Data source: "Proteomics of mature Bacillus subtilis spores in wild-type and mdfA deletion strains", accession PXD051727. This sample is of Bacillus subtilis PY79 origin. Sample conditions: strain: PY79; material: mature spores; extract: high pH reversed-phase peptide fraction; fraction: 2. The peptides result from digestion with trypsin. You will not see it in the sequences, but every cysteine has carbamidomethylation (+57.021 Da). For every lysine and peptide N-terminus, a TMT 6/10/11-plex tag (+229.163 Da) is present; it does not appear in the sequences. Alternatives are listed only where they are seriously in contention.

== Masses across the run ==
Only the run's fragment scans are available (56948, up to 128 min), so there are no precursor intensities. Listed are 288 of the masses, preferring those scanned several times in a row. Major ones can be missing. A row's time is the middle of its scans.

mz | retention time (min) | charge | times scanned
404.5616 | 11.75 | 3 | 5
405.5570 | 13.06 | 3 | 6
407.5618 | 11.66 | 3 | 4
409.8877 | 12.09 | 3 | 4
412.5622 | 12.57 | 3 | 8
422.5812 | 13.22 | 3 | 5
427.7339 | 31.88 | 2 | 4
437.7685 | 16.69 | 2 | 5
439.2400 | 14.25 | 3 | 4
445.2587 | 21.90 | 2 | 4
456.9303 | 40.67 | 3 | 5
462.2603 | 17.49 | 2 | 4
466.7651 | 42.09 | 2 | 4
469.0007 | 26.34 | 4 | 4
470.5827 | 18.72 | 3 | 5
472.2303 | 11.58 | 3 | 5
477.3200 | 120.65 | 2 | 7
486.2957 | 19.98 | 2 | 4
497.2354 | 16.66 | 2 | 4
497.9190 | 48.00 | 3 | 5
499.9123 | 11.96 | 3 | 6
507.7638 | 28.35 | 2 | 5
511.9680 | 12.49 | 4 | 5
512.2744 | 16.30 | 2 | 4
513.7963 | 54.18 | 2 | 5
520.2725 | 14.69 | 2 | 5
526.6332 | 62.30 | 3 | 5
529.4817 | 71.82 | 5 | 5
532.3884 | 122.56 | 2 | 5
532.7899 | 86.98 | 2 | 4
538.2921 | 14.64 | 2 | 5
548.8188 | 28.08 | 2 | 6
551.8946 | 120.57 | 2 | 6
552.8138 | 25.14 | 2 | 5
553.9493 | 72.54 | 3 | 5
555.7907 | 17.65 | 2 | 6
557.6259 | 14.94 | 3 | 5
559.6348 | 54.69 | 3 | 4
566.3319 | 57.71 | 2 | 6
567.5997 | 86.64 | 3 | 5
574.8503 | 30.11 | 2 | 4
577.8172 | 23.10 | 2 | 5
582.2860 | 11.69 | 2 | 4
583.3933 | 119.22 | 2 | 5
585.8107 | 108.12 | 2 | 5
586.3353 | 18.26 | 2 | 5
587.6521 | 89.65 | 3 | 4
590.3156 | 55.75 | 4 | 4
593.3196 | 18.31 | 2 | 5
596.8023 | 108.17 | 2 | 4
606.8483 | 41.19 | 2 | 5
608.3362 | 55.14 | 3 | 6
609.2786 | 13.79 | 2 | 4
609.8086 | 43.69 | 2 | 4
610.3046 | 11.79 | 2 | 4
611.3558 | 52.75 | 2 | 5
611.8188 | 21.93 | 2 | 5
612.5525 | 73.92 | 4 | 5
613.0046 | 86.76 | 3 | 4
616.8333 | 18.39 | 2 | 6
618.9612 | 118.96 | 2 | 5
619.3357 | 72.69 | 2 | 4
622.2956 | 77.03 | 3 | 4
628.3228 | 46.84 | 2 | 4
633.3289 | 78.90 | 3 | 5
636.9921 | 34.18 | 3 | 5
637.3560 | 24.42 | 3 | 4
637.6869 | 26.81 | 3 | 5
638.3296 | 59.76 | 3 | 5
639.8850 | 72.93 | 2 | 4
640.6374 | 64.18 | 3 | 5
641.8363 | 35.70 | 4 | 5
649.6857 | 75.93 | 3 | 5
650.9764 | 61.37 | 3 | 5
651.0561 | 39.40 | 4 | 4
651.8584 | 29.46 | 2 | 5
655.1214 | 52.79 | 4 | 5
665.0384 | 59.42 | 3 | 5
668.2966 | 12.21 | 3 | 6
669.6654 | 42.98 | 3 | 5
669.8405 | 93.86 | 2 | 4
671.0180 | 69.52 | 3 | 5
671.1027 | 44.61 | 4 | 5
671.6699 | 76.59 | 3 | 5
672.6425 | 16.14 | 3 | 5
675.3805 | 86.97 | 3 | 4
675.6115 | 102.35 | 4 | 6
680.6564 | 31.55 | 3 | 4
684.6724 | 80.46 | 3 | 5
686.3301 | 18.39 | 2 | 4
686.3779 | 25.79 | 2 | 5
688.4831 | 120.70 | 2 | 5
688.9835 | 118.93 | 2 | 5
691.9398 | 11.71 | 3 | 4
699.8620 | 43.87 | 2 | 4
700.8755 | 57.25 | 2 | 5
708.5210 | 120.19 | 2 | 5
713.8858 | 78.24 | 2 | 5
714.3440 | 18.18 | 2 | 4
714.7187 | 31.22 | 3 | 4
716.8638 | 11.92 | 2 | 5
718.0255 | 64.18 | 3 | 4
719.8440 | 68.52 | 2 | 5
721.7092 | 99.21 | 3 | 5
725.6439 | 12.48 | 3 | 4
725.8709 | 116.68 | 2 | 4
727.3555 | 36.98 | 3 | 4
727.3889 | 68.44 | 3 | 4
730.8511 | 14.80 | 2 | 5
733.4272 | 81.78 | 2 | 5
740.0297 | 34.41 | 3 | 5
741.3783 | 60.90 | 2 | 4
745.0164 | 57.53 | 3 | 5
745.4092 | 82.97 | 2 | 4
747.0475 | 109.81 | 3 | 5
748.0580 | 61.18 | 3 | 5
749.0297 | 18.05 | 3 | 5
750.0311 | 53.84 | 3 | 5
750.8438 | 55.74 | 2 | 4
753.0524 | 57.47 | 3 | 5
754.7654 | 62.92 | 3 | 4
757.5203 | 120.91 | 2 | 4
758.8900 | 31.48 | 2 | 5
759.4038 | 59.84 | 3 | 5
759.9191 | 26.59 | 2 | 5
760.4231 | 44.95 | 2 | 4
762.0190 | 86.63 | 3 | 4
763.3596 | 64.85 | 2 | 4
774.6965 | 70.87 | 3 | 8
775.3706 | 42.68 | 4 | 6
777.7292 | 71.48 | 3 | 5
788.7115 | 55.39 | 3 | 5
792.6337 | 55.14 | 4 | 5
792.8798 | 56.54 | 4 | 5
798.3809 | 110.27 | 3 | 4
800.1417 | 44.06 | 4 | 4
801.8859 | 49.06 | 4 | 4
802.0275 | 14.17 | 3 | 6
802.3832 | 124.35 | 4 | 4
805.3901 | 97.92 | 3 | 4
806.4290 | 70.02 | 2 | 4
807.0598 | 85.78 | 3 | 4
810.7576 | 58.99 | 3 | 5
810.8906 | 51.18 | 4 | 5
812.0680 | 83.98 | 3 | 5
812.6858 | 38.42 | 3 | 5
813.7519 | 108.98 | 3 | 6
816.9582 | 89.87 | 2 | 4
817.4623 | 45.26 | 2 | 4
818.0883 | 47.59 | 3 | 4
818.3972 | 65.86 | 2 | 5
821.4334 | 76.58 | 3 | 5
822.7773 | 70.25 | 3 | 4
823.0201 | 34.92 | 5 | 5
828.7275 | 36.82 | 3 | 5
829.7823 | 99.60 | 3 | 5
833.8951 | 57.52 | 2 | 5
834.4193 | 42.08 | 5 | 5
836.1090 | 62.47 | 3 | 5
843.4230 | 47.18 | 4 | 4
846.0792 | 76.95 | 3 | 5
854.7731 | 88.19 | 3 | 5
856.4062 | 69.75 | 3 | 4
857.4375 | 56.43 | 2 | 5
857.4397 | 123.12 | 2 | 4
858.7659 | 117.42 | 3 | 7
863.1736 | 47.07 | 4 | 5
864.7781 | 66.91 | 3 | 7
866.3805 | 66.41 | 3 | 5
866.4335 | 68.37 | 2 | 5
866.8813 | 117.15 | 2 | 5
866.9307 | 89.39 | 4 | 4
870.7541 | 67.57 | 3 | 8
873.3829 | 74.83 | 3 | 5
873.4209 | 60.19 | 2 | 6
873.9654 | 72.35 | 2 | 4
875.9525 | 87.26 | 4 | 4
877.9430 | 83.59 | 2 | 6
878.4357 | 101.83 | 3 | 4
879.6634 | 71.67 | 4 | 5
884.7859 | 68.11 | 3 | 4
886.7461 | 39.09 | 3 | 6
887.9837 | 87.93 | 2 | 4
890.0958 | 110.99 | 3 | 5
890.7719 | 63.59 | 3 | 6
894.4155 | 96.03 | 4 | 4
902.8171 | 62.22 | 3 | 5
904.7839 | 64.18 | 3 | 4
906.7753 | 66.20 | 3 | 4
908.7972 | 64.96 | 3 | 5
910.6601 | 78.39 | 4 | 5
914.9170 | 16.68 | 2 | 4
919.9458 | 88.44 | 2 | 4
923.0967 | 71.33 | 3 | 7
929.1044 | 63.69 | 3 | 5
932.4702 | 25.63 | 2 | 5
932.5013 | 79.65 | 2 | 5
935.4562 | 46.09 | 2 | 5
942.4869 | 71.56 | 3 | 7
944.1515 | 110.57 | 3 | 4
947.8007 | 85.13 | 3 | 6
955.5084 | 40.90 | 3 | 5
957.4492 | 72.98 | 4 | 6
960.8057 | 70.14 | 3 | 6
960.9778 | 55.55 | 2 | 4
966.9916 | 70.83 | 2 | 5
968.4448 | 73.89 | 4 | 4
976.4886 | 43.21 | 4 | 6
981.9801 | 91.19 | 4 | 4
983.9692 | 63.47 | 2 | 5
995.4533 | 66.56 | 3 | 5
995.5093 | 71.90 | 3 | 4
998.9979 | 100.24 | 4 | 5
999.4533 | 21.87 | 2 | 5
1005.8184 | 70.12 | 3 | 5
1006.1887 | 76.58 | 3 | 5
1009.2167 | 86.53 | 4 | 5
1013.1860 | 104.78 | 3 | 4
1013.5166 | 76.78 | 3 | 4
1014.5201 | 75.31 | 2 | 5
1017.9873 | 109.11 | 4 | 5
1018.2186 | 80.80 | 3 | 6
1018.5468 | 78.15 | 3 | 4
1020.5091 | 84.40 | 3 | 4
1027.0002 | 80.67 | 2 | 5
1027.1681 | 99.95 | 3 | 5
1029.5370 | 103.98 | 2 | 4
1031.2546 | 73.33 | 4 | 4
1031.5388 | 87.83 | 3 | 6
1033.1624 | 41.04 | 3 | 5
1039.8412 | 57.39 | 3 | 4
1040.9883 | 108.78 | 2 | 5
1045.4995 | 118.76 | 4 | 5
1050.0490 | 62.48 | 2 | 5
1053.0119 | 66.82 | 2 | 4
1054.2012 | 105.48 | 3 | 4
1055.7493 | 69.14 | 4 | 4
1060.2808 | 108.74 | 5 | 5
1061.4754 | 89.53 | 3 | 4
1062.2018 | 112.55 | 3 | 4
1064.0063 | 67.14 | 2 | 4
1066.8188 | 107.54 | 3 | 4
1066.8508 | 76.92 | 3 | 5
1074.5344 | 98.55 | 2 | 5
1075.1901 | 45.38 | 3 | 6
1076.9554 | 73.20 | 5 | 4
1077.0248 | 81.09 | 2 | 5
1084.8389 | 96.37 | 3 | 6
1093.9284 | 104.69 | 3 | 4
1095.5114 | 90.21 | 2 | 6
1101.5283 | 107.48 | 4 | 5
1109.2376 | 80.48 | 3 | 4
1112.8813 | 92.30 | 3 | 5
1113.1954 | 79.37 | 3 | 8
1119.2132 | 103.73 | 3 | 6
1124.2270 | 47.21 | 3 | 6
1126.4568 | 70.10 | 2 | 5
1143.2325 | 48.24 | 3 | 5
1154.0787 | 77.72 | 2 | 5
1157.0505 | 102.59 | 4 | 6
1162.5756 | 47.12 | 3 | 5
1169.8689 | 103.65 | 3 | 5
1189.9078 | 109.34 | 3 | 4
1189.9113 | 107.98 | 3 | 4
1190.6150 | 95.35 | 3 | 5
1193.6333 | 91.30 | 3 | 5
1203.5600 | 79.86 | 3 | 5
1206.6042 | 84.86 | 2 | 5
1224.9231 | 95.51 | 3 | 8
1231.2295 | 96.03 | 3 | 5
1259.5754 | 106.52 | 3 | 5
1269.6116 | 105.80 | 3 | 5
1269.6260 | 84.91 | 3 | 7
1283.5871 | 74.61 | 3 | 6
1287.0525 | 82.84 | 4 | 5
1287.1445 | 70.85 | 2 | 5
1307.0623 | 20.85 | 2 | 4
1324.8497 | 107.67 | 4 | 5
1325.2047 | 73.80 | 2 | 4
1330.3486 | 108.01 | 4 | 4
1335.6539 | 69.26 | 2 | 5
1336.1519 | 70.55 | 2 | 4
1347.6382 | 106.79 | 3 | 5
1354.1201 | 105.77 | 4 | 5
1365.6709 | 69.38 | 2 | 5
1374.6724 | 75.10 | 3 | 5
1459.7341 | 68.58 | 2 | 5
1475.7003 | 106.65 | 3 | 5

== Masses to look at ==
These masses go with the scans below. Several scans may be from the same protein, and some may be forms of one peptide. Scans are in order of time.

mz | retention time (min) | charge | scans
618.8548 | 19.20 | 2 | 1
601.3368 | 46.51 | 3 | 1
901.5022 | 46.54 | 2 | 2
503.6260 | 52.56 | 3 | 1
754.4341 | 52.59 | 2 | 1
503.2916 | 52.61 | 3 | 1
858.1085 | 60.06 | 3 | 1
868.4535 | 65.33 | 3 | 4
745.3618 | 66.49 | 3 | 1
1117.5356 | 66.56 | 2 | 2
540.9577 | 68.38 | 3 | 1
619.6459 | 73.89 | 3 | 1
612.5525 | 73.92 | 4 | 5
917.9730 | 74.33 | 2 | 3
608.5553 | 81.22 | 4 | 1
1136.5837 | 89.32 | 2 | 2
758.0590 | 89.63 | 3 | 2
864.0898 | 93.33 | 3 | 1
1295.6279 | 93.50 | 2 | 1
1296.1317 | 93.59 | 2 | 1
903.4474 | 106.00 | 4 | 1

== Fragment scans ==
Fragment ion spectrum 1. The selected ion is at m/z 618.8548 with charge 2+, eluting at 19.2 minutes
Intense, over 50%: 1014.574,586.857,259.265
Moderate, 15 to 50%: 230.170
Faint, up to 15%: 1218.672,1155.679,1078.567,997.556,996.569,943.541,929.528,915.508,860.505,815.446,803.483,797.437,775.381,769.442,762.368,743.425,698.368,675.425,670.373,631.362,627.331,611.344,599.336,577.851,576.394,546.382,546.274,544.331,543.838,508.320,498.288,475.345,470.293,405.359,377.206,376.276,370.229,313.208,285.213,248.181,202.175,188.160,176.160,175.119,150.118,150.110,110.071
Putative peptide: M[Oxidation]GQEAVK (90%)
Fragment ions: 230.170 [tag ion], 370.229 [b2-CH4SO], 376.276 [y1], 377.206 [b1], 475.345 [y2], 498.288 [b3-CH4SO], 546.382 [y3], 586.857 [parent-CH4SO++], 627.331 [b4-CH4SO], 675.425 [y4], 698.368 [b5-CH4SO], 762.368 [b5], 797.437 [b6-CH4SO], 803.483 [y5], 860.505 [y6]

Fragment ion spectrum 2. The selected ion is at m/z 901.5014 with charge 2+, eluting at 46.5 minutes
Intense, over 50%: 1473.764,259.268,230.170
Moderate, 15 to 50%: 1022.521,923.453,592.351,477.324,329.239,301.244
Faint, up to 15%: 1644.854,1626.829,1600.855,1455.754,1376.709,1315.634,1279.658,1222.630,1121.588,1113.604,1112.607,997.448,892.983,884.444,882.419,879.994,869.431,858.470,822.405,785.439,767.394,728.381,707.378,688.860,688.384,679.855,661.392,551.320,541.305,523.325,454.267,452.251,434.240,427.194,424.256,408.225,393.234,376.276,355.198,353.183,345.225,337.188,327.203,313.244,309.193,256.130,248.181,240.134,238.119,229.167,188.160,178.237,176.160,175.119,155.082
Putative peptide: VPPGTVVTDDDTK (99%)
Fragment ions: 155.082 [internal PG], 230.170 [tag ion], 238.119 [internal PGT-H2O], 256.130 [internal PGT], 301.244 [a1], 329.239 [b1], 353.183 [internal PPGT], 355.198 [internal PGTV], 376.276 [y1], 452.251 [internal PPGTV], 454.267 [internal PGTVV], 477.324 [y2], 551.320 [internal PPGTVV], 592.351 [y3], 679.855 [y11-H2O++], 688.860 [y11++], 707.378 [y4], 728.381 [y12-H2O++], 822.405 [y5], 892.983 [parent-NH3++], 923.453 [y6], 1022.521 [y7], 1121.588 [y8], 1222.630 [y9], 1279.658 [y10], 1376.709 [y11], 1455.754 [y12-H2O], 1473.764 [y12]

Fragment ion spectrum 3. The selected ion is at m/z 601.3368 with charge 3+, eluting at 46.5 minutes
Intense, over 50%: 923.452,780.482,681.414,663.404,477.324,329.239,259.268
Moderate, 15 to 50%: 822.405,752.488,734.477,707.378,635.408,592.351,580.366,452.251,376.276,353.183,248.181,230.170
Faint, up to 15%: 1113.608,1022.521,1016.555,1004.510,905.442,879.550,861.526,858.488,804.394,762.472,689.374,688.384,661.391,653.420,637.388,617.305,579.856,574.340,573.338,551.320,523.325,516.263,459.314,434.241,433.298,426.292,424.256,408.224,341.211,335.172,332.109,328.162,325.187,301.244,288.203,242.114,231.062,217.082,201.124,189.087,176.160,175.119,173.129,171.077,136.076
The same neutral mass as scan 2, at another charge and at about the same time. The peaks in common include scan 2's b1, y1, y2, y3, y4, y5, y6 and y7.
Putative peptide: VPPGTVVTDDDTK (99%)
Fragment ions: 173.129 [internal TV-CO], 189.087 [internal TD-CO], 201.124 [internal TV], 217.082 [internal TD], 230.170 [tag ion], 231.062 [internal DD], 301.244 [a1], 329.239 [b1], 332.109 [internal TDD], 353.183 [internal PPGT], 376.276 [y1], 426.292 [b2], 452.251 [internal PPGTV], 459.314 [y2-H2O], 477.324 [y2], 551.320 [internal PPGTVV], 574.340 [y3-H2O], 580.366 [b4], 592.351 [y3], 653.420 [a5], 663.404 [b5-H2O], 681.414 [b5], 689.374 [y4-H2O], 707.378 [y4], 752.488 [a6], 762.472 [b6-H2O], 780.482 [b6], 804.394 [y5-H2O], 822.405 [y5], 879.550 [b7], 905.442 [y6-H2O], 923.452 [y6], 1004.510 [y7-H2O], 1022.521 [y7]

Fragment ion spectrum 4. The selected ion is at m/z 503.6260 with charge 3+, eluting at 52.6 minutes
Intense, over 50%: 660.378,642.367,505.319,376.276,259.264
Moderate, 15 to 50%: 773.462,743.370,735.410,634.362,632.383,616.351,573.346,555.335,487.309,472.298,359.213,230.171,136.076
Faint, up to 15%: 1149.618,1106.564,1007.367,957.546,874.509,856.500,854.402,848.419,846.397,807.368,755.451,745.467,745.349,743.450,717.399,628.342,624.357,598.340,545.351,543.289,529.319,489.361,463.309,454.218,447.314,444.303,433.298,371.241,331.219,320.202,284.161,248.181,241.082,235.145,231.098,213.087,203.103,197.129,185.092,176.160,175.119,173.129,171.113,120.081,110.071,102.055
Putative peptide: ELTSLTEEK isolated at M+1 (99%)
Fragment ions: 102.055 [imm E], 203.103 [internal TE-CO], 213.087 [internal TE-H2O], 230.171 [tag ion], 231.098 [internal TE], 331.219 [a1], 359.213 [b1], 376.276 [y1], 444.303 [a2], 472.298 [b2], 487.309 [y2-H2O], 505.319 [y2], 545.351 [a3], 555.335 [b3-H2O], 573.346 [b3], 616.351 [y3-H2O], 632.383 [a4], 634.362 [y3], 642.367 [b4-H2O], 660.378 [b4], 717.399 [y4-H2O], 735.410 [y4], 745.467 [a5], 755.451 [b5-H2O], 773.462 [b5], 856.500 [b6-H2O], 874.509 [b6]

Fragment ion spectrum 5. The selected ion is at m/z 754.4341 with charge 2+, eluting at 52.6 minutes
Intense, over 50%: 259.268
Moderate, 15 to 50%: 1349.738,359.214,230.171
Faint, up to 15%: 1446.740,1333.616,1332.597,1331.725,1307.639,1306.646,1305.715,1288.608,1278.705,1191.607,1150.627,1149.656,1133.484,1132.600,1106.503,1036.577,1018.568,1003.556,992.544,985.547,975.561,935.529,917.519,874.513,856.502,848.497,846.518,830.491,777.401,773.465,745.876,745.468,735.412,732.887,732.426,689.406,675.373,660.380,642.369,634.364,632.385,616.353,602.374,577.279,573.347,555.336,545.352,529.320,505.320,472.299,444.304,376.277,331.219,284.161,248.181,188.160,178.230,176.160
Putative peptide: ELTSLTEEK (99%)
Fragment ions: 230.171 [tag ion], 331.219 [a1], 359.214 [b1], 376.277 [y1], 444.304 [a2], 472.299 [b2], 505.320 [y2], 545.352 [a3], 555.336 [b3-H2O], 573.347 [b3], 616.353 [y3-H2O], 632.385 [a4], 634.364 [y3], 642.369 [b4-H2O], 660.380 [b4], 735.412 [y4], 745.468 [a5], 773.465 [b5], 830.491 [y5-H2O], 846.518 [a6], 848.497 [y5], 856.502 [b6-H2O], 874.513 [b6], 917.519 [y6-H2O], 935.529 [y6], 975.561 [a7], 985.547 [b7-H2O], 1003.556 [b7], 1018.568 [y7-H2O], 1036.577 [y7], 1132.600 [b8], 1149.656 [y8]

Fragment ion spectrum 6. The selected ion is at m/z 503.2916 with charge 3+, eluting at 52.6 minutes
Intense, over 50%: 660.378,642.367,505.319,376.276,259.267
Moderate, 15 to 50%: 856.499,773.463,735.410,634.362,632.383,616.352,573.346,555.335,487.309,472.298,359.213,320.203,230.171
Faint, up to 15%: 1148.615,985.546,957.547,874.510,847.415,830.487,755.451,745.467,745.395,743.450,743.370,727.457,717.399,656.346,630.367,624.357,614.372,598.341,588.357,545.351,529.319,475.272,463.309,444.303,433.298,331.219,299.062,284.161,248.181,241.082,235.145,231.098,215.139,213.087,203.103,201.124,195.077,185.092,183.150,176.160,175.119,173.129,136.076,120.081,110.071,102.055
The same neutral mass as scan 5, at another charge and at about the same time. The peaks in common include scan 5's b3, b4, b5, b6, y1, y2, y3 and y4.
Putative peptide: ELTSLTEEK (99%)
Fragment ions: 102.055 [imm E], 173.129 [internal SL-CO], 201.124 [internal SL], 203.103 [internal TE-CO], 213.087 [internal TE-H2O], 215.139 [internal LT], 230.171 [tag ion], 231.098 [internal TE], 331.219 [a1], 359.213 [b1], 376.276 [y1], 444.303 [a2], 472.298 [b2], 487.309 [y2-H2O], 505.319 [y2], 545.351 [a3], 555.335 [b3-H2O], 573.346 [b3], 616.352 [y3-H2O], 632.383 [a4], 634.362 [y3], 642.367 [b4-H2O], 660.378 [b4], 717.399 [y4-H2O], 735.410 [y4], 745.467 [a5], 755.451 [b5-H2O], 773.463 [b5], 830.487 [y5-H2O], 856.499 [b6-H2O], 874.510 [b6], 985.546 [b7-H2O]

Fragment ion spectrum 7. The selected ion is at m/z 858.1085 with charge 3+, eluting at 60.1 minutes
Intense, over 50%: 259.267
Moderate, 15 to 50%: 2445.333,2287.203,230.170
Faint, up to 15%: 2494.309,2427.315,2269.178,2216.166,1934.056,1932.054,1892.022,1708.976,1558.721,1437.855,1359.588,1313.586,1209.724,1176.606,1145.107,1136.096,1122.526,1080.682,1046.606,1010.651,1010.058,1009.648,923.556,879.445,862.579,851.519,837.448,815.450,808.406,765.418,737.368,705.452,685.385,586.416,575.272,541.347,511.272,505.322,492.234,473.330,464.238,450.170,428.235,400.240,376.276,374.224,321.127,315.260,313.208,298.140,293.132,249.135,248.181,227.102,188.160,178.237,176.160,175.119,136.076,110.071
Putative peptide: M[Oxidation]DM[Oxidation]PEAAENLEAFKEK (90%)
Fragment ions: 230.170 [tag ion], 376.276 [y1], 428.235 [b2-CH4SO], 464.238 [a2], 492.234 [b2], 505.322 [y2], 575.272 [b3-CH4SO], 862.579 [y3], 1009.648 [y4], 1010.651 [y4 isotope], 1080.682 [y5], 1209.724 [y6], 1934.056 [y13]

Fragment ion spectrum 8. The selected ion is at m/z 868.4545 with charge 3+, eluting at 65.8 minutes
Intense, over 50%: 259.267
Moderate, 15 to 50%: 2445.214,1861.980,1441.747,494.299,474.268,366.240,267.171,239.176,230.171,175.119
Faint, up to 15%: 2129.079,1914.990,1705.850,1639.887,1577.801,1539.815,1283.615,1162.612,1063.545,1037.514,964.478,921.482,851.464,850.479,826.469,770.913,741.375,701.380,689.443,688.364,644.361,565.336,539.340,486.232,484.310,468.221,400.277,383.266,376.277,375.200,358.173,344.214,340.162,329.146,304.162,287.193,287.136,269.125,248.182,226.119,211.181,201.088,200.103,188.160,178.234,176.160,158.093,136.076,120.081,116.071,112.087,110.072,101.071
Putative peptide: GGPAGGDGGKGGDVVFEVDEGLR (90%)
Fragment ions: 112.087 [imm R-NH3], 120.081 [imm F], 158.093 [y1-NH3], 175.119 [y1], 226.119 [internal GPA], 230.171 [tag ion], 287.193 [b1], 329.146 [internal GGDV], 344.214 [b2], 474.268 [y4], 494.299 [b4-H2O], 688.364 [y6], 741.375 [b7], 770.913 [b14++], 964.478 [y8], 1063.545 [y9], 1162.612 [y10], 1441.747 [b13], 1639.887 [b15]

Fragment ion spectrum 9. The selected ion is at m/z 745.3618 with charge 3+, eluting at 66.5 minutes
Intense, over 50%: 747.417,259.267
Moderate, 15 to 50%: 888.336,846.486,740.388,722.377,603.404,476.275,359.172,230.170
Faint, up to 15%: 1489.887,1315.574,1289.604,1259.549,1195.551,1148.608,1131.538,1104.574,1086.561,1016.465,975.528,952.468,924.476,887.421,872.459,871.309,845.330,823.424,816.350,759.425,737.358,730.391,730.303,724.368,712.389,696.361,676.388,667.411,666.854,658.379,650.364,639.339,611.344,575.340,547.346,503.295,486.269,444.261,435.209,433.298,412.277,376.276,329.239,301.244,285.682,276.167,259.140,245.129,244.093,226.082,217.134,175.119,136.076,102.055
Putative peptide: VM[Oxidation]YTM[Oxidation]ENEEVPFNITR (99%)
Fragment ions: 102.055 [imm E], 136.076 [imm Y], 175.119 [y1], 217.134 [internal PF-CO], 226.082 [internal EN-H2O], 230.170 [tag ion], 244.093 [internal EN], 245.129 [internal PF], 259.140 [y2-NH3], 276.167 [y2], 301.244 [a1], 329.239 [b1], 359.172 [internal PFN], 412.277 [b2-CH4SO], 476.275 [b2], 486.269 [y4-NH3], 503.295 [y4], 575.340 [b3-CH4SO], 611.344 [a3], 639.339 [b3], 650.364 [y5], 676.388 [b4-CH4SO], 712.389 [a4], 722.377 [b4-H2O], 730.391 [y6-NH3], 740.388 [b4], 747.417 [y6], 823.424 [b5-CH4SO], 846.486 [y7], 887.421 [b5], 952.468 [b6-CH4SO], 975.528 [y8], 1016.465 [b6], 1086.561 [y9-H2O], 1104.574 [y9], 1195.551 [b8-CH4SO], 1259.549 [b8]

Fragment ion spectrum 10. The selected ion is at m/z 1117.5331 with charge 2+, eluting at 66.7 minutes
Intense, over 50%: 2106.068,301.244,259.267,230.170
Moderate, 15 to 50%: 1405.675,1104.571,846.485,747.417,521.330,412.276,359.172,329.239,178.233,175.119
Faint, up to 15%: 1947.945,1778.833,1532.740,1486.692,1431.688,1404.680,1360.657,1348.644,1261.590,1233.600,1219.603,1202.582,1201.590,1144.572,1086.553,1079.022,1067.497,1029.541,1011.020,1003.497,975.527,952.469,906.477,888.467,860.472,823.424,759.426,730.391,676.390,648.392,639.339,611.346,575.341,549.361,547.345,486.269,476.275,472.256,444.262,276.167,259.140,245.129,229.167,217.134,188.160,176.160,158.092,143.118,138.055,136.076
The same neutral mass as scan 9, in a different charge state and at about the same time. The peaks in common include that scan's b2, b3, y1, y2, y6, y7, y8 and y9.
Putative peptide: VM[Oxidation]YTM[Oxidation]ENEEVPFNITR (99%)
Fragment ions: 136.076 [imm Y], 158.092 [y1-NH3], 175.119 [y1], 230.170 [tag ion], 259.140 [y2-NH3], 276.167 [y2], 301.244 [a1], 329.239 [b1], 359.172 [internal PFN], 412.276 [b2-CH4SO], 472.256 [internal PFNI], 476.275 [b2], 486.269 [y4-NH3], 575.341 [b3-CH4SO], 611.346 [a3], 639.339 [b3], 676.390 [b4-CH4SO], 730.391 [y6-NH3], 747.417 [y6], 823.424 [b5-CH4SO], 846.485 [y7], 952.469 [b6-CH4SO], 975.527 [y8], 1086.553 [y9-H2O], 1104.571 [y9], 1201.590 [y10-NH3]

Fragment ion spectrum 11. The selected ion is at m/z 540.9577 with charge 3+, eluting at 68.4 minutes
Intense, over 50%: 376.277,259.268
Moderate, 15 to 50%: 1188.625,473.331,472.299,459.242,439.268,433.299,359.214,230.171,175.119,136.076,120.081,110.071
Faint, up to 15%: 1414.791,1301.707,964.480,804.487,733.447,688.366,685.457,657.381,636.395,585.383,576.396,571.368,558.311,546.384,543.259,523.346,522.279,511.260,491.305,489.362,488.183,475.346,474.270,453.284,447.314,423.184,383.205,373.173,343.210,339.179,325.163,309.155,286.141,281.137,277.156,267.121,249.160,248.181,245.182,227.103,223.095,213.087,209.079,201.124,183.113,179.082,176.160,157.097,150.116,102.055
Compared with scan 8, this peptide measures about 982.49 Da lighter. Recurring here: that scan's y1, y4, y6 and y8.
Putative peptide: GGDVVFEVDEGLR (90%)
Fragment ions: 102.055 [imm E], 120.081 [imm F], 175.119 [y1], 230.171 [tag ion], 459.242 [b3], 474.270 [y4], 558.311 [b4], 657.381 [b5], 688.366 [y6], 964.480 [y8]

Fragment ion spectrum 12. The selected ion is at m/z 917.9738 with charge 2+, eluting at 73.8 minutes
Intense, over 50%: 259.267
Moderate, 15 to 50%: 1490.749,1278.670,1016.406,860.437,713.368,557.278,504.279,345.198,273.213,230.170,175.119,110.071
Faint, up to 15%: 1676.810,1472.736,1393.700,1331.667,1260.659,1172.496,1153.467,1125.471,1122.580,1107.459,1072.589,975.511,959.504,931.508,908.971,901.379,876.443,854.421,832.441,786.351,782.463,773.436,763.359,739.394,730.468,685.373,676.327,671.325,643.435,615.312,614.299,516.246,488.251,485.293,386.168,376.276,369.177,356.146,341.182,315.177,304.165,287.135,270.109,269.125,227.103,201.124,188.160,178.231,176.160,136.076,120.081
Putative peptide: DPDGVFVLSGDSLER (99%)
Fragment ions: 120.081 [imm F], 175.119 [y1], 201.124 [internal LS], 230.170 [tag ion], 270.109 [internal PDG], 287.135 [y2-NH3], 304.165 [y2], 345.198 [b1], 369.177 [internal PDGV], 504.279 [y4], 516.246 [internal PDGVF], 557.278 [b3], 614.299 [b4], 615.312 [internal PDGVFV], 676.327 [y6], 685.373 [a5], 713.368 [b5], 763.359 [y7], 832.441 [a6], 860.437 [b6], 876.443 [y8], 908.971 [parent-H2O++], 931.508 [a7], 959.504 [b7], 975.511 [y9], 1072.589 [b8], 1122.580 [y10], 1260.659 [y12-H2O], 1278.670 [y12], 1331.667 [b11], 1393.700 [y13], 1472.736 [y14-H2O], 1490.749 [y14]

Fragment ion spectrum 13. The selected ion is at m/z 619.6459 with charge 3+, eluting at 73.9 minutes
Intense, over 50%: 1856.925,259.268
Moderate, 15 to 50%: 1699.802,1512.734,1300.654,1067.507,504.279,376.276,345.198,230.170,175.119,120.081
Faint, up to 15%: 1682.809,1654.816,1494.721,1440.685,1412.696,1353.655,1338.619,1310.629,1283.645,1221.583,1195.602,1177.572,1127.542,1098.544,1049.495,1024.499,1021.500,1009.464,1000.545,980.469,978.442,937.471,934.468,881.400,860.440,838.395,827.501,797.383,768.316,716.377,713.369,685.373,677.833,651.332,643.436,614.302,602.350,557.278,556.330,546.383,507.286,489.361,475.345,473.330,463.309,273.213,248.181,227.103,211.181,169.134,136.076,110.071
Compared with scan 12, this peptide measures about 21.98 Da heavier. Recurring here: scan 12's b1, b3, b4, b5, b6, y1 and y4. Shifted by that mass: scan 12's b11 to 1353.655, y12 to 1300.654, y14 to 1512.734.
Putative peptide: DPDGVFVLSGDSLER and a sodium ion in place of a proton (+21.982 Da), position not fixed by the fragments (90%)
Fragment ions: 120.081 [imm F], 175.119 [y1], 230.170 [tag ion], 345.198 [b1], 504.279 [y4], 557.278 [b3], 614.302 [b4], 685.373 [a5], 713.369 [b5], 768.316 [y7-NH3], 860.440 [b6], 881.400 [y8-NH3], 980.469 [y9-NH3], 1127.542 [y10-NH3], 1300.654 [y12], 1353.655 [b11], 1412.696 [a12], 1440.685 [b12], 1494.721 [y14-H2O], 1512.734 [y14], 1654.816 [a14], 1682.809 [b14], 1856.925 [parent]

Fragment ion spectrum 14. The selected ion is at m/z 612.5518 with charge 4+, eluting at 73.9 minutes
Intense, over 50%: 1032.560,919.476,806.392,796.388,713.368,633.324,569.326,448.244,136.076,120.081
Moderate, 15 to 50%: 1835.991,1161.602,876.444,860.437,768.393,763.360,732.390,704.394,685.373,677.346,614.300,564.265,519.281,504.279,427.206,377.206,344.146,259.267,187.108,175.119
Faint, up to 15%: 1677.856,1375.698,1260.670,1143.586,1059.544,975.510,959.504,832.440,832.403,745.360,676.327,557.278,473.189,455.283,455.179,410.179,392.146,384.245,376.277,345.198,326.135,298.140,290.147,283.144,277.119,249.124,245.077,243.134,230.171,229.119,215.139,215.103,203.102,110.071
Putative peptide: M[Oxidation]AANYFEDVEIIELHHDR (99%)
Fragment ions: 110.071 [imm H], 120.081 [imm F], 136.076 [imm Y], 175.119 [y1], 187.108 [internal DV-CO], 215.103 [internal DV], 215.139 [internal EI-CO], 229.119 [internal VE], 230.171 [tag ion], 243.134 [internal EI], 245.077 [internal ED], 249.124 [internal FE-CO], 277.119 [internal FE], 290.147 [y2], 326.135 [internal EDV-H2O], 344.146 [internal EDV], 377.206 [b1], 384.245 [b2-CH4SO], 392.146 [internal FED], 410.179 [y3-NH3], 427.206 [y3], 448.244 [b2], 455.283 [b3-CH4SO], 473.189 [internal EDVE], 519.281 [b3], 564.265 [y4], 569.326 [b4-CH4SO], 633.324 [b4], 677.346 [y5], 732.390 [b5-CH4SO], 768.393 [a5], 796.388 [b5], 806.392 [y6], 919.476 [y7], 1032.560 [y8], 1143.586 [y9-H2O], 1161.602 [y9], 1260.670 [y10], 1375.698 [y11]

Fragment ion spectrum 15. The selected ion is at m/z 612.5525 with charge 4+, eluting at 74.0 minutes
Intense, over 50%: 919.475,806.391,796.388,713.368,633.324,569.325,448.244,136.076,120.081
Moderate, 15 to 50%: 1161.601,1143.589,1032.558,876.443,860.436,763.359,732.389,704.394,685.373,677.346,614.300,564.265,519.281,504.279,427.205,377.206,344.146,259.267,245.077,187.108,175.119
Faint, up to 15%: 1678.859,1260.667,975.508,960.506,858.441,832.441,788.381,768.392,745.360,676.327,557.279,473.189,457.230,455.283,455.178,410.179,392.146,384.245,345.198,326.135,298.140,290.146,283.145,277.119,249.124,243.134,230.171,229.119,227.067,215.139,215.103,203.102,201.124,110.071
The same precursor as scan 14 and at about the same time. Recurring here: scan 14's y3, y4, y5, y6, y7, y8, y9 and y10.
Putative peptide: M[Oxidation]AANYFEDVEIIELHHDR (99%)
Fragment ions: 110.071 [imm H], 120.081 [imm F], 136.076 [imm Y], 175.119 [y1], 187.108 [internal DV-CO], 201.124 [internal VE-CO], 215.103 [internal DV], 215.139 [internal EI-CO], 227.067 [internal ED-H2O], 229.119 [internal VE], 230.171 [tag ion], 243.134 [internal EI], 245.077 [internal ED], 249.124 [internal FE-CO], 277.119 [internal FE], 290.146 [y2], 326.135 [internal EDV-H2O], 344.146 [internal EDV], 377.206 [b1], 384.245 [b2-CH4SO], 392.146 [internal FED], 410.179 [y3-NH3], 427.205 [y3], 448.244 [b2], 455.283 [b3-CH4SO], 457.230 [internal DVEI], 473.189 [internal EDVE], 519.281 [b3], 564.265 [y4], 569.325 [b4-CH4SO], 633.324 [b4], 677.346 [y5], 732.389 [b5-CH4SO], 768.392 [a5], 788.381 [y6-H2O], 796.388 [b5], 806.391 [y6], 919.475 [y7], 1032.558 [y8], 1143.589 [y9-H2O], 1161.601 [y9], 1260.667 [y10]

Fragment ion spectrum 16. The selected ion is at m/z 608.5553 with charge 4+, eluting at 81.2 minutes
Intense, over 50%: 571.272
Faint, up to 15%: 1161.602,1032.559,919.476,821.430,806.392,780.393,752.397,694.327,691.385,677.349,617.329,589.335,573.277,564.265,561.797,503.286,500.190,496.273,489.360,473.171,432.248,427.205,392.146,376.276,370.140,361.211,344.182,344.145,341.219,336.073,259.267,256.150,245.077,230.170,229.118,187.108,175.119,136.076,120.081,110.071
Relative to scan 14, this peptide measures about 15.99 Da lighter. Shared peaks include scan 14's y1, y3, y4, y5, y6, y7, y8 and y9. Moved by the same mass: that scan's b1 to 361.211, b2 to 432.248, b3 to 503.286, b4 to 617.329, b5 to 780.393.
Putative peptide: MAANYFEDVEIIELHHDR (99%)
Fragment ions: 110.071 [imm H], 120.081 [imm F], 136.076 [imm Y], 175.119 [y1], 230.170 [tag ion], 344.145 [internal EDV], 361.211 [b1], 392.146 [internal FED], 427.205 [y3], 432.248 [b2], 503.286 [b3], 564.265 [y4], 589.335 [a4], 617.329 [b4], 677.349 [y5], 752.397 [a5], 780.393 [b5], 806.392 [y6], 919.476 [y7], 1032.559 [y8], 1161.602 [y9]

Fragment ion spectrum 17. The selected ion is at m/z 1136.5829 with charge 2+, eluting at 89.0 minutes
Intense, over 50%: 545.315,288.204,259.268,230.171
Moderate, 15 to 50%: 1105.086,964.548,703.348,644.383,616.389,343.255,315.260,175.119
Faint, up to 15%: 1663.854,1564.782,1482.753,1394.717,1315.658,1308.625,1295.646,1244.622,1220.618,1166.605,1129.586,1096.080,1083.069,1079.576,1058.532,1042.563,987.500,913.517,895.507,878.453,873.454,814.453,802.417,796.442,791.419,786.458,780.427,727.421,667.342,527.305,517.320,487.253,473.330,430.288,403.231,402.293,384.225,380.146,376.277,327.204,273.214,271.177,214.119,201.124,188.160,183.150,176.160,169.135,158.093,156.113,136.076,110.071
Putative peptide: LSDVM[Oxidation]SVESDALIYTDIR (99%)
Fragment ions: 136.076 [imm Y], 158.093 [y1-NH3], 175.119 [y1], 230.171 [tag ion], 271.177 [y2-NH3], 288.204 [y2], 315.260 [a1], 343.255 [b1], 380.146 [internal YTD], 402.293 [a2], 403.231 [y3], 430.288 [b2], 487.253 [y4-NH3], 517.320 [a3], 527.305 [b3-H2O], 545.315 [b3], 616.389 [a4], 644.383 [b4], 667.342 [y5], 727.421 [b5-CH4SO], 780.427 [y6], 791.419 [b5], 814.453 [b6-CH4SO], 878.453 [b6], 913.517 [b7-CH4SO], 964.548 [y8], 1042.563 [b8-CH4SO], 1079.576 [y9], 1166.605 [y10], 1244.622 [b10-CH4SO], 1295.646 [y11], 1308.625 [b10], 1315.658 [b11-CH4SO], 1394.717 [y12], 1564.782 [y14-CH4SO], 1663.854 [y15-CH4SO]

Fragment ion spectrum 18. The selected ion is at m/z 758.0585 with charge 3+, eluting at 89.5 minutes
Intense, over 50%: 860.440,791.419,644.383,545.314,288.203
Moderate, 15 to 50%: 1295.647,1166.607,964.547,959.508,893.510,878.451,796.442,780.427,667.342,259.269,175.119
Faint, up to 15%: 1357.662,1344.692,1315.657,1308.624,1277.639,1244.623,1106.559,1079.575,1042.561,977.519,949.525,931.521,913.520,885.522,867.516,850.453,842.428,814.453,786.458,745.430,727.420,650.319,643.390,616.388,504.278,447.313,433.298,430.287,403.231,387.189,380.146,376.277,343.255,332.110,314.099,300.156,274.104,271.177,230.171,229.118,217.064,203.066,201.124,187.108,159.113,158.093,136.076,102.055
The same neutral mass as scan 17, at another charge and at about the same time. Shared peaks include that scan's y2, y3, y5, y6, y8, y9, y10 and y11.
Putative peptide: LSDVM[Oxidation]SVESDALIYTDIR (99%)
Fragment ions: 102.055 [imm E], 136.076 [imm Y], 158.093 [y1-NH3], 159.113 [internal SV-CO], 175.119 [y1], 187.108 [internal SV], 201.124 [internal VE-CO], 203.066 [internal SD], 229.118 [internal VE], 230.171 [tag ion], 271.177 [y2-NH3], 274.104 [internal SDA], 288.203 [y2], 300.156 [internal DAL], 314.099 [internal ESD-H2O], 332.110 [internal ESD], 343.255 [b1], 380.146 [internal YTD], 387.189 [internal SDAL], 403.231 [y3], 430.287 [b2], 504.278 [y4], 545.314 [b3], 616.388 [a4], 644.383 [b4], 650.319 [y5-NH3], 667.342 [y5], 727.420 [b5-CH4SO], 780.427 [y6], 791.419 [b5], 814.453 [b6-CH4SO], 850.453 [a6], 860.440 [b6-H2O], 878.451 [b6], 893.510 [y7], 913.520 [b7-CH4SO], 949.525 [a7], 959.508 [b7-H2O], 964.547 [y8], 977.519 [b7], 1042.561 [b8-CH4SO], 1079.575 [y9], 1106.559 [b8], 1166.607 [y10], 1244.623 [b10-CH4SO], 1277.639 [y11-H2O], 1295.647 [y11], 1308.624 [b10], 1315.657 [b11-CH4SO]

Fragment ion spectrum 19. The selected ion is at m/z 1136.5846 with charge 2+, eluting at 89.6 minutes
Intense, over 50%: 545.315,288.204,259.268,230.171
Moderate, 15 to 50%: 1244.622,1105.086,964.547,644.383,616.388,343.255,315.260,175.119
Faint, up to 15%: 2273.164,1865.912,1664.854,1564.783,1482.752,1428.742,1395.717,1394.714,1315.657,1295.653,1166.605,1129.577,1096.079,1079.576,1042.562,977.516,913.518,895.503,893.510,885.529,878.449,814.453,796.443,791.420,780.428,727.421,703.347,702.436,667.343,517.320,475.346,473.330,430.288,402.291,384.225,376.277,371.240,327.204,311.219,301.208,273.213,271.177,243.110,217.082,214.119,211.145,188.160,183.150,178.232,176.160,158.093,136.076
Same neutral mass as scan 18, in a different charge state and at about the same time. The peaks in common include scan 18's y2, y5, y6, y7, y8, y9, y10 and y11.
Putative peptide: LSDVM[Oxidation]SVESDALIYTDIR (99%)
Fragment ions: 136.076 [imm Y], 158.093 [y1-NH3], 175.119 [y1], 217.082 [internal ES], 230.171 [tag ion], 271.177 [y2-NH3], 288.204 [y2], 315.260 [a1], 343.255 [b1], 402.291 [a2], 430.288 [b2], 517.320 [a3], 545.315 [b3], 616.388 [a4], 644.383 [b4], 667.343 [y5], 727.421 [b5-CH4SO], 780.428 [y6], 791.420 [b5], 814.453 [b6-CH4SO], 878.449 [b6], 893.510 [y7], 913.518 [b7-CH4SO], 964.547 [y8], 977.516 [b7], 1042.562 [b8-CH4SO], 1079.576 [y9], 1166.605 [y10], 1244.622 [b10-CH4SO], 1295.653 [y11], 1315.657 [b11-CH4SO], 1394.714 [y12], 1395.717 [y12 isotope], 1428.742 [b12-CH4SO], 1564.783 [y14-CH4SO], 1865.912 [y17-CH4SO]

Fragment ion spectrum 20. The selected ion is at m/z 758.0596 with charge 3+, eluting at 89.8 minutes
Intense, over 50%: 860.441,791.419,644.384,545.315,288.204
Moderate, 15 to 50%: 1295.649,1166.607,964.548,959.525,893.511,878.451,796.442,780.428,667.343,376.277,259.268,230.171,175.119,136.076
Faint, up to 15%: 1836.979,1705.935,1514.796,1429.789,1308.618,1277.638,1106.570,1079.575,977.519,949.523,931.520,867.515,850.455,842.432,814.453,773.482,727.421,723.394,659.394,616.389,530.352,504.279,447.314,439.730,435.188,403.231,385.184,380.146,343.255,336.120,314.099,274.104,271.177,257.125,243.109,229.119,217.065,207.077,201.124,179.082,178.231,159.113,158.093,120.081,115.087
Same neutral mass as scan 19, in a different charge state and at about the same time. The peaks in common include that scan's y2, y5, y6, y7, y8, y9, y10 and y11.
Putative peptide: LSDVM[Oxidation]SVESDALIYTDIR (99%)
Fragment ions: 136.076 [imm Y], 158.093 [y1-NH3], 175.119 [y1], 201.124 [internal VE-CO], 229.119 [internal VE], 230.171 [tag ion], 271.177 [y2-NH3], 274.104 [internal SDA], 288.204 [y2], 343.255 [b1], 380.146 [internal YTD], 403.231 [y3], 504.279 [y4], 545.315 [b3], 616.389 [a4], 644.384 [b4], 667.343 [y5], 727.421 [b5-CH4SO], 780.428 [y6], 791.419 [b5], 814.453 [b6-CH4SO], 850.455 [a6], 860.441 [b6-H2O], 878.451 [b6], 893.511 [y7], 949.523 [a7], 964.548 [y8], 977.519 [b7], 1079.575 [y9], 1106.570 [b8], 1166.607 [y10], 1277.638 [y11-H2O], 1295.649 [y11], 1308.618 [b10]

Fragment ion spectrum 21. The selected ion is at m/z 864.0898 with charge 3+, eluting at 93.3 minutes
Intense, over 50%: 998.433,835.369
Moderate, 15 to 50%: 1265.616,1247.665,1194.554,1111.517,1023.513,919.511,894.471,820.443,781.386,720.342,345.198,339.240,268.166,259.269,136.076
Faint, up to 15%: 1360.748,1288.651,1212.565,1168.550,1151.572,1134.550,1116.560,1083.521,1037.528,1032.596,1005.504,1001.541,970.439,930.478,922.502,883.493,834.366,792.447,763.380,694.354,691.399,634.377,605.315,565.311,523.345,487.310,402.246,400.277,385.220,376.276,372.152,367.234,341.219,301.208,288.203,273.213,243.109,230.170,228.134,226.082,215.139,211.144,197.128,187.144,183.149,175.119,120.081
Putative peptide: DPYDDYLTINQELSEYNLR (99%)
Fragment ions: 136.076 [imm Y], 175.119 [y1], 187.144 [internal LT-CO], 197.128 [internal LT-H2O], 215.139 [internal LT], 228.134 [internal IN], 230.170 [tag ion], 243.109 [internal NQ], 288.203 [y2], 345.198 [b1], 372.152 [internal NQE], 385.220 [y3-NH3], 402.246 [y3], 565.311 [y4], 605.315 [b3], 694.354 [y5], 720.342 [b4], 763.380 [y6-H2O], 781.386 [y6], 835.369 [b5], 894.471 [y7], 970.439 [a6], 998.433 [b6], 1005.504 [y8-H2O], 1023.513 [y8], 1083.521 [a7], 1111.517 [b7], 1134.550 [y9-NH3], 1151.572 [y9], 1194.554 [b8-H2O], 1212.565 [b8], 1265.616 [y10]

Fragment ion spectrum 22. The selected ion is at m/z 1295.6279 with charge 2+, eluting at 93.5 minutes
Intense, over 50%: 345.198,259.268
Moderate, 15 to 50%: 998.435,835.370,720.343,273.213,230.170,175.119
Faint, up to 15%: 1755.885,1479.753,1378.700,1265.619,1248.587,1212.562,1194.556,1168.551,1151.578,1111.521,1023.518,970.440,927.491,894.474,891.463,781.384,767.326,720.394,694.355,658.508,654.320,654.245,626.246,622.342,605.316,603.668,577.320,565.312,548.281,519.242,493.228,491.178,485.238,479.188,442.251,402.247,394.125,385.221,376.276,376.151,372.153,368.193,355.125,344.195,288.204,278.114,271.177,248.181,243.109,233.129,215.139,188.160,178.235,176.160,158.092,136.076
Same neutral mass as scan 21, at another charge and at about the same time. The peaks in common include scan 21's y3, y4, y5, y6, y7, y8, y9 and y10.
Putative peptide: DPYDDYLTINQELSEYNLR (99%)
Fragment ions: 136.076 [imm Y], 158.092 [y1-NH3], 175.119 [y1], 215.139 [internal LT], 230.170 [tag ion], 243.109 [internal NQ], 271.177 [y2-NH3], 278.114 [internal YN], 288.204 [y2], 345.198 [b1], 372.153 [internal NQE], 376.151 [internal PYD], 385.221 [y3-NH3], 394.125 [internal YDD], 402.247 [y3], 442.251 [b2], 485.238 [internal INQE], 491.178 [internal PYDD], 493.228 [internal DYLT], 548.281 [y4-NH3], 565.312 [y4], 577.320 [a3], 605.316 [b3], 654.245 [internal PYDDY], 694.355 [y5], 720.343 [b4], 767.326 [internal PYDDYL], 781.384 [y6], 835.370 [b5], 894.474 [y7], 970.440 [a6], 998.435 [b6], 1023.518 [y8], 1111.521 [b7], 1151.578 [y9], 1194.556 [b8-H2O], 1212.562 [b8], 1248.587 [y10-NH3], 1265.619 [y10], 1378.700 [y11], 1479.753 [y12], 1755.885 [y14]

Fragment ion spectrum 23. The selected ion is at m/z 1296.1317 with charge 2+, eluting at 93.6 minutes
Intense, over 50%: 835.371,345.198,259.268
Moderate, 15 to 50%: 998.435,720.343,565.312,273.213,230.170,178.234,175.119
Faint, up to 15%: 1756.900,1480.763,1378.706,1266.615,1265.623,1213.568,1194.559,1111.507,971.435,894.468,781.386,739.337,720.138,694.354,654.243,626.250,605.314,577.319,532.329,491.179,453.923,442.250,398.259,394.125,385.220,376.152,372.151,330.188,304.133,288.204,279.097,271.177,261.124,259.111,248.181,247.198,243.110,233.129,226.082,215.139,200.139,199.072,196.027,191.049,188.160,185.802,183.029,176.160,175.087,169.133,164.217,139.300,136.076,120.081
Putative peptide: DPYDDYLTINQELSEYNLR isolated at M+1 (99%)
Fragment ions: 136.076 [imm Y], 175.119 [y1], 215.139 [internal LT], 230.170 [tag ion], 233.129 [internal PY-CO], 243.110 [internal NQ], 261.124 [internal PY], 271.177 [y2-NH3], 279.097 [internal YD], 288.204 [y2], 345.198 [b1], 372.151 [internal NQE], 376.152 [internal PYD], 385.220 [y3-NH3], 394.125 [internal YDD], 442.250 [b2], 491.179 [internal PYDD], 565.312 [y4], 577.319 [a3], 605.314 [b3], 654.243 [internal PYDDY], 694.354 [y5], 720.343 [b4], 781.386 [y6], 835.371 [b5], 894.468 [y7], 998.435 [b6], 1111.507 [b7], 1194.559 [b8-H2O], 1265.623 [y10], 1378.706 [y11]

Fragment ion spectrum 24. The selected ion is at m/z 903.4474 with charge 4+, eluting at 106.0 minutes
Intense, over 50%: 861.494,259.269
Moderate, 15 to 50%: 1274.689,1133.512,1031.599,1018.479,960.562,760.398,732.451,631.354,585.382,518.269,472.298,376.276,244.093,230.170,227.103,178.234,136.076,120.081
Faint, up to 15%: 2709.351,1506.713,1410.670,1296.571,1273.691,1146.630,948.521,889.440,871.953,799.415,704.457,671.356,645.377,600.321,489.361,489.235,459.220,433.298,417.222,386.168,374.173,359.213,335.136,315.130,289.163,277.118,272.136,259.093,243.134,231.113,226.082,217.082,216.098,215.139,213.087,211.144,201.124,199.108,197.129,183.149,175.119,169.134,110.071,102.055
Putative peptide: ELLFEVAN[Deamidated]QLENTPEFPLYDEEELTQNR (85%); other (15%)
Fragment ions: 102.055 [imm E], 120.081 [imm F], 136.076 [imm Y], 175.119 [y1], 183.149 [internal PL-CO], 197.129 [internal LT-H2O], 199.108 [internal TP], 211.144 [internal PL], 215.139 [internal LT], 216.098 [internal NT], 227.103 [internal PE], 230.170 [tag ion], 243.134 [internal LE], 244.093 [internal N[Deamidated]Q], 259.093 [internal EE], 272.136 [y2-NH3], 277.118 [internal FE], 289.163 [y2], 315.130 [internal AN[Deamidated]Q], 359.213 [b1], 374.173 [internal PEF], 417.222 [y3], 472.298 [b2], 489.235 [internal PLYD], 518.269 [y4], 585.382 [b3], 631.354 [y5], 704.457 [a4], 732.451 [b4], 760.398 [y6], 861.494 [b5], 889.440 [y7], 960.562 [b6], 1018.479 [y8], 1031.599 [b7], 1133.512 [y9], 1146.630 [b8], 1274.689 [b9], 1296.571 [y10], 1506.713 [y12]

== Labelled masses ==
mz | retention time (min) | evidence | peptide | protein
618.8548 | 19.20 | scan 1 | M[Oxidation]GQEAVK | dapB
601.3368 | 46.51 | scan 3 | VPPGTVVTDDDTK | obg
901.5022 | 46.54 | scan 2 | VPPGTVVTDDDTK | obg
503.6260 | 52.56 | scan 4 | ELTSLTEEK isolated at M+1 | dapB
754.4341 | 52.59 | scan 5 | ELTSLTEEK | dapB
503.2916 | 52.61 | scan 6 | ELTSLTEEK | dapB
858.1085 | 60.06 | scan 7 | M[Oxidation]DM[Oxidation]PEAAENLEAFKEK | obg
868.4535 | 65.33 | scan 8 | GGPAGGDGGKGGDVVFEVDEGLR | obg
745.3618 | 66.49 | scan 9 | VM[Oxidation]YTM[Oxidation]ENEEVPFNITR | obg
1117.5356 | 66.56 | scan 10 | VM[Oxidation]YTM[Oxidation]ENEEVPFNITR | obg
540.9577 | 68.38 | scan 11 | GGDVVFEVDEGLR | obg
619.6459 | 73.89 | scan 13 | DPDGVFVLSGDSLER plus a sodium ion in place of a proton (+21.982 Da), site not determined | obg
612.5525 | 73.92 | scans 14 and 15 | M[Oxidation]AANYFEDVEIIELHHDR | dapB
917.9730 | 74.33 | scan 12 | DPDGVFVLSGDSLER | obg
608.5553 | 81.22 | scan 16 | MAANYFEDVEIIELHHDR | dapB
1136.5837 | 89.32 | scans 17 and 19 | LSDVM[Oxidation]SVESDALIYTDIR | dapB
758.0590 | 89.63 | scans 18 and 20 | LSDVM[Oxidation]SVESDALIYTDIR | dapB
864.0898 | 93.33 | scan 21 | DPYDDYLTINQELSEYNLR | obg
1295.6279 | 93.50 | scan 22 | DPYDDYLTINQELSEYNLR | obg
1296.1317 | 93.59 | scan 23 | DPYDDYLTINQELSEYNLR isolated at M+1 | obg
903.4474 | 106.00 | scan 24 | ELLFEVAN[Deamidated]QLENTPEFPLYDEEELTQNR | obg

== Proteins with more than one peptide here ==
- Scans 1, 4, 5, 6, 14, 15, 16, 17, 18, 19 and 20: 4 peptides of 4-hydroxy-tetrahydrodipicolinate reductase (dapB, A3F364). These scans cover residues 17-23, 46-63, 111-119 and 142-159 of its 267 residues.
- Scans 2, 3, 7, 8, 9, 10, 11, 12, 13, 21, 22, 23 and 24: 8 peptides of GTPase Obg (obg, P20964). These scans cover residues 31-53, 89-101, 253-271, 284-299 and 319-377 of its 428 residues.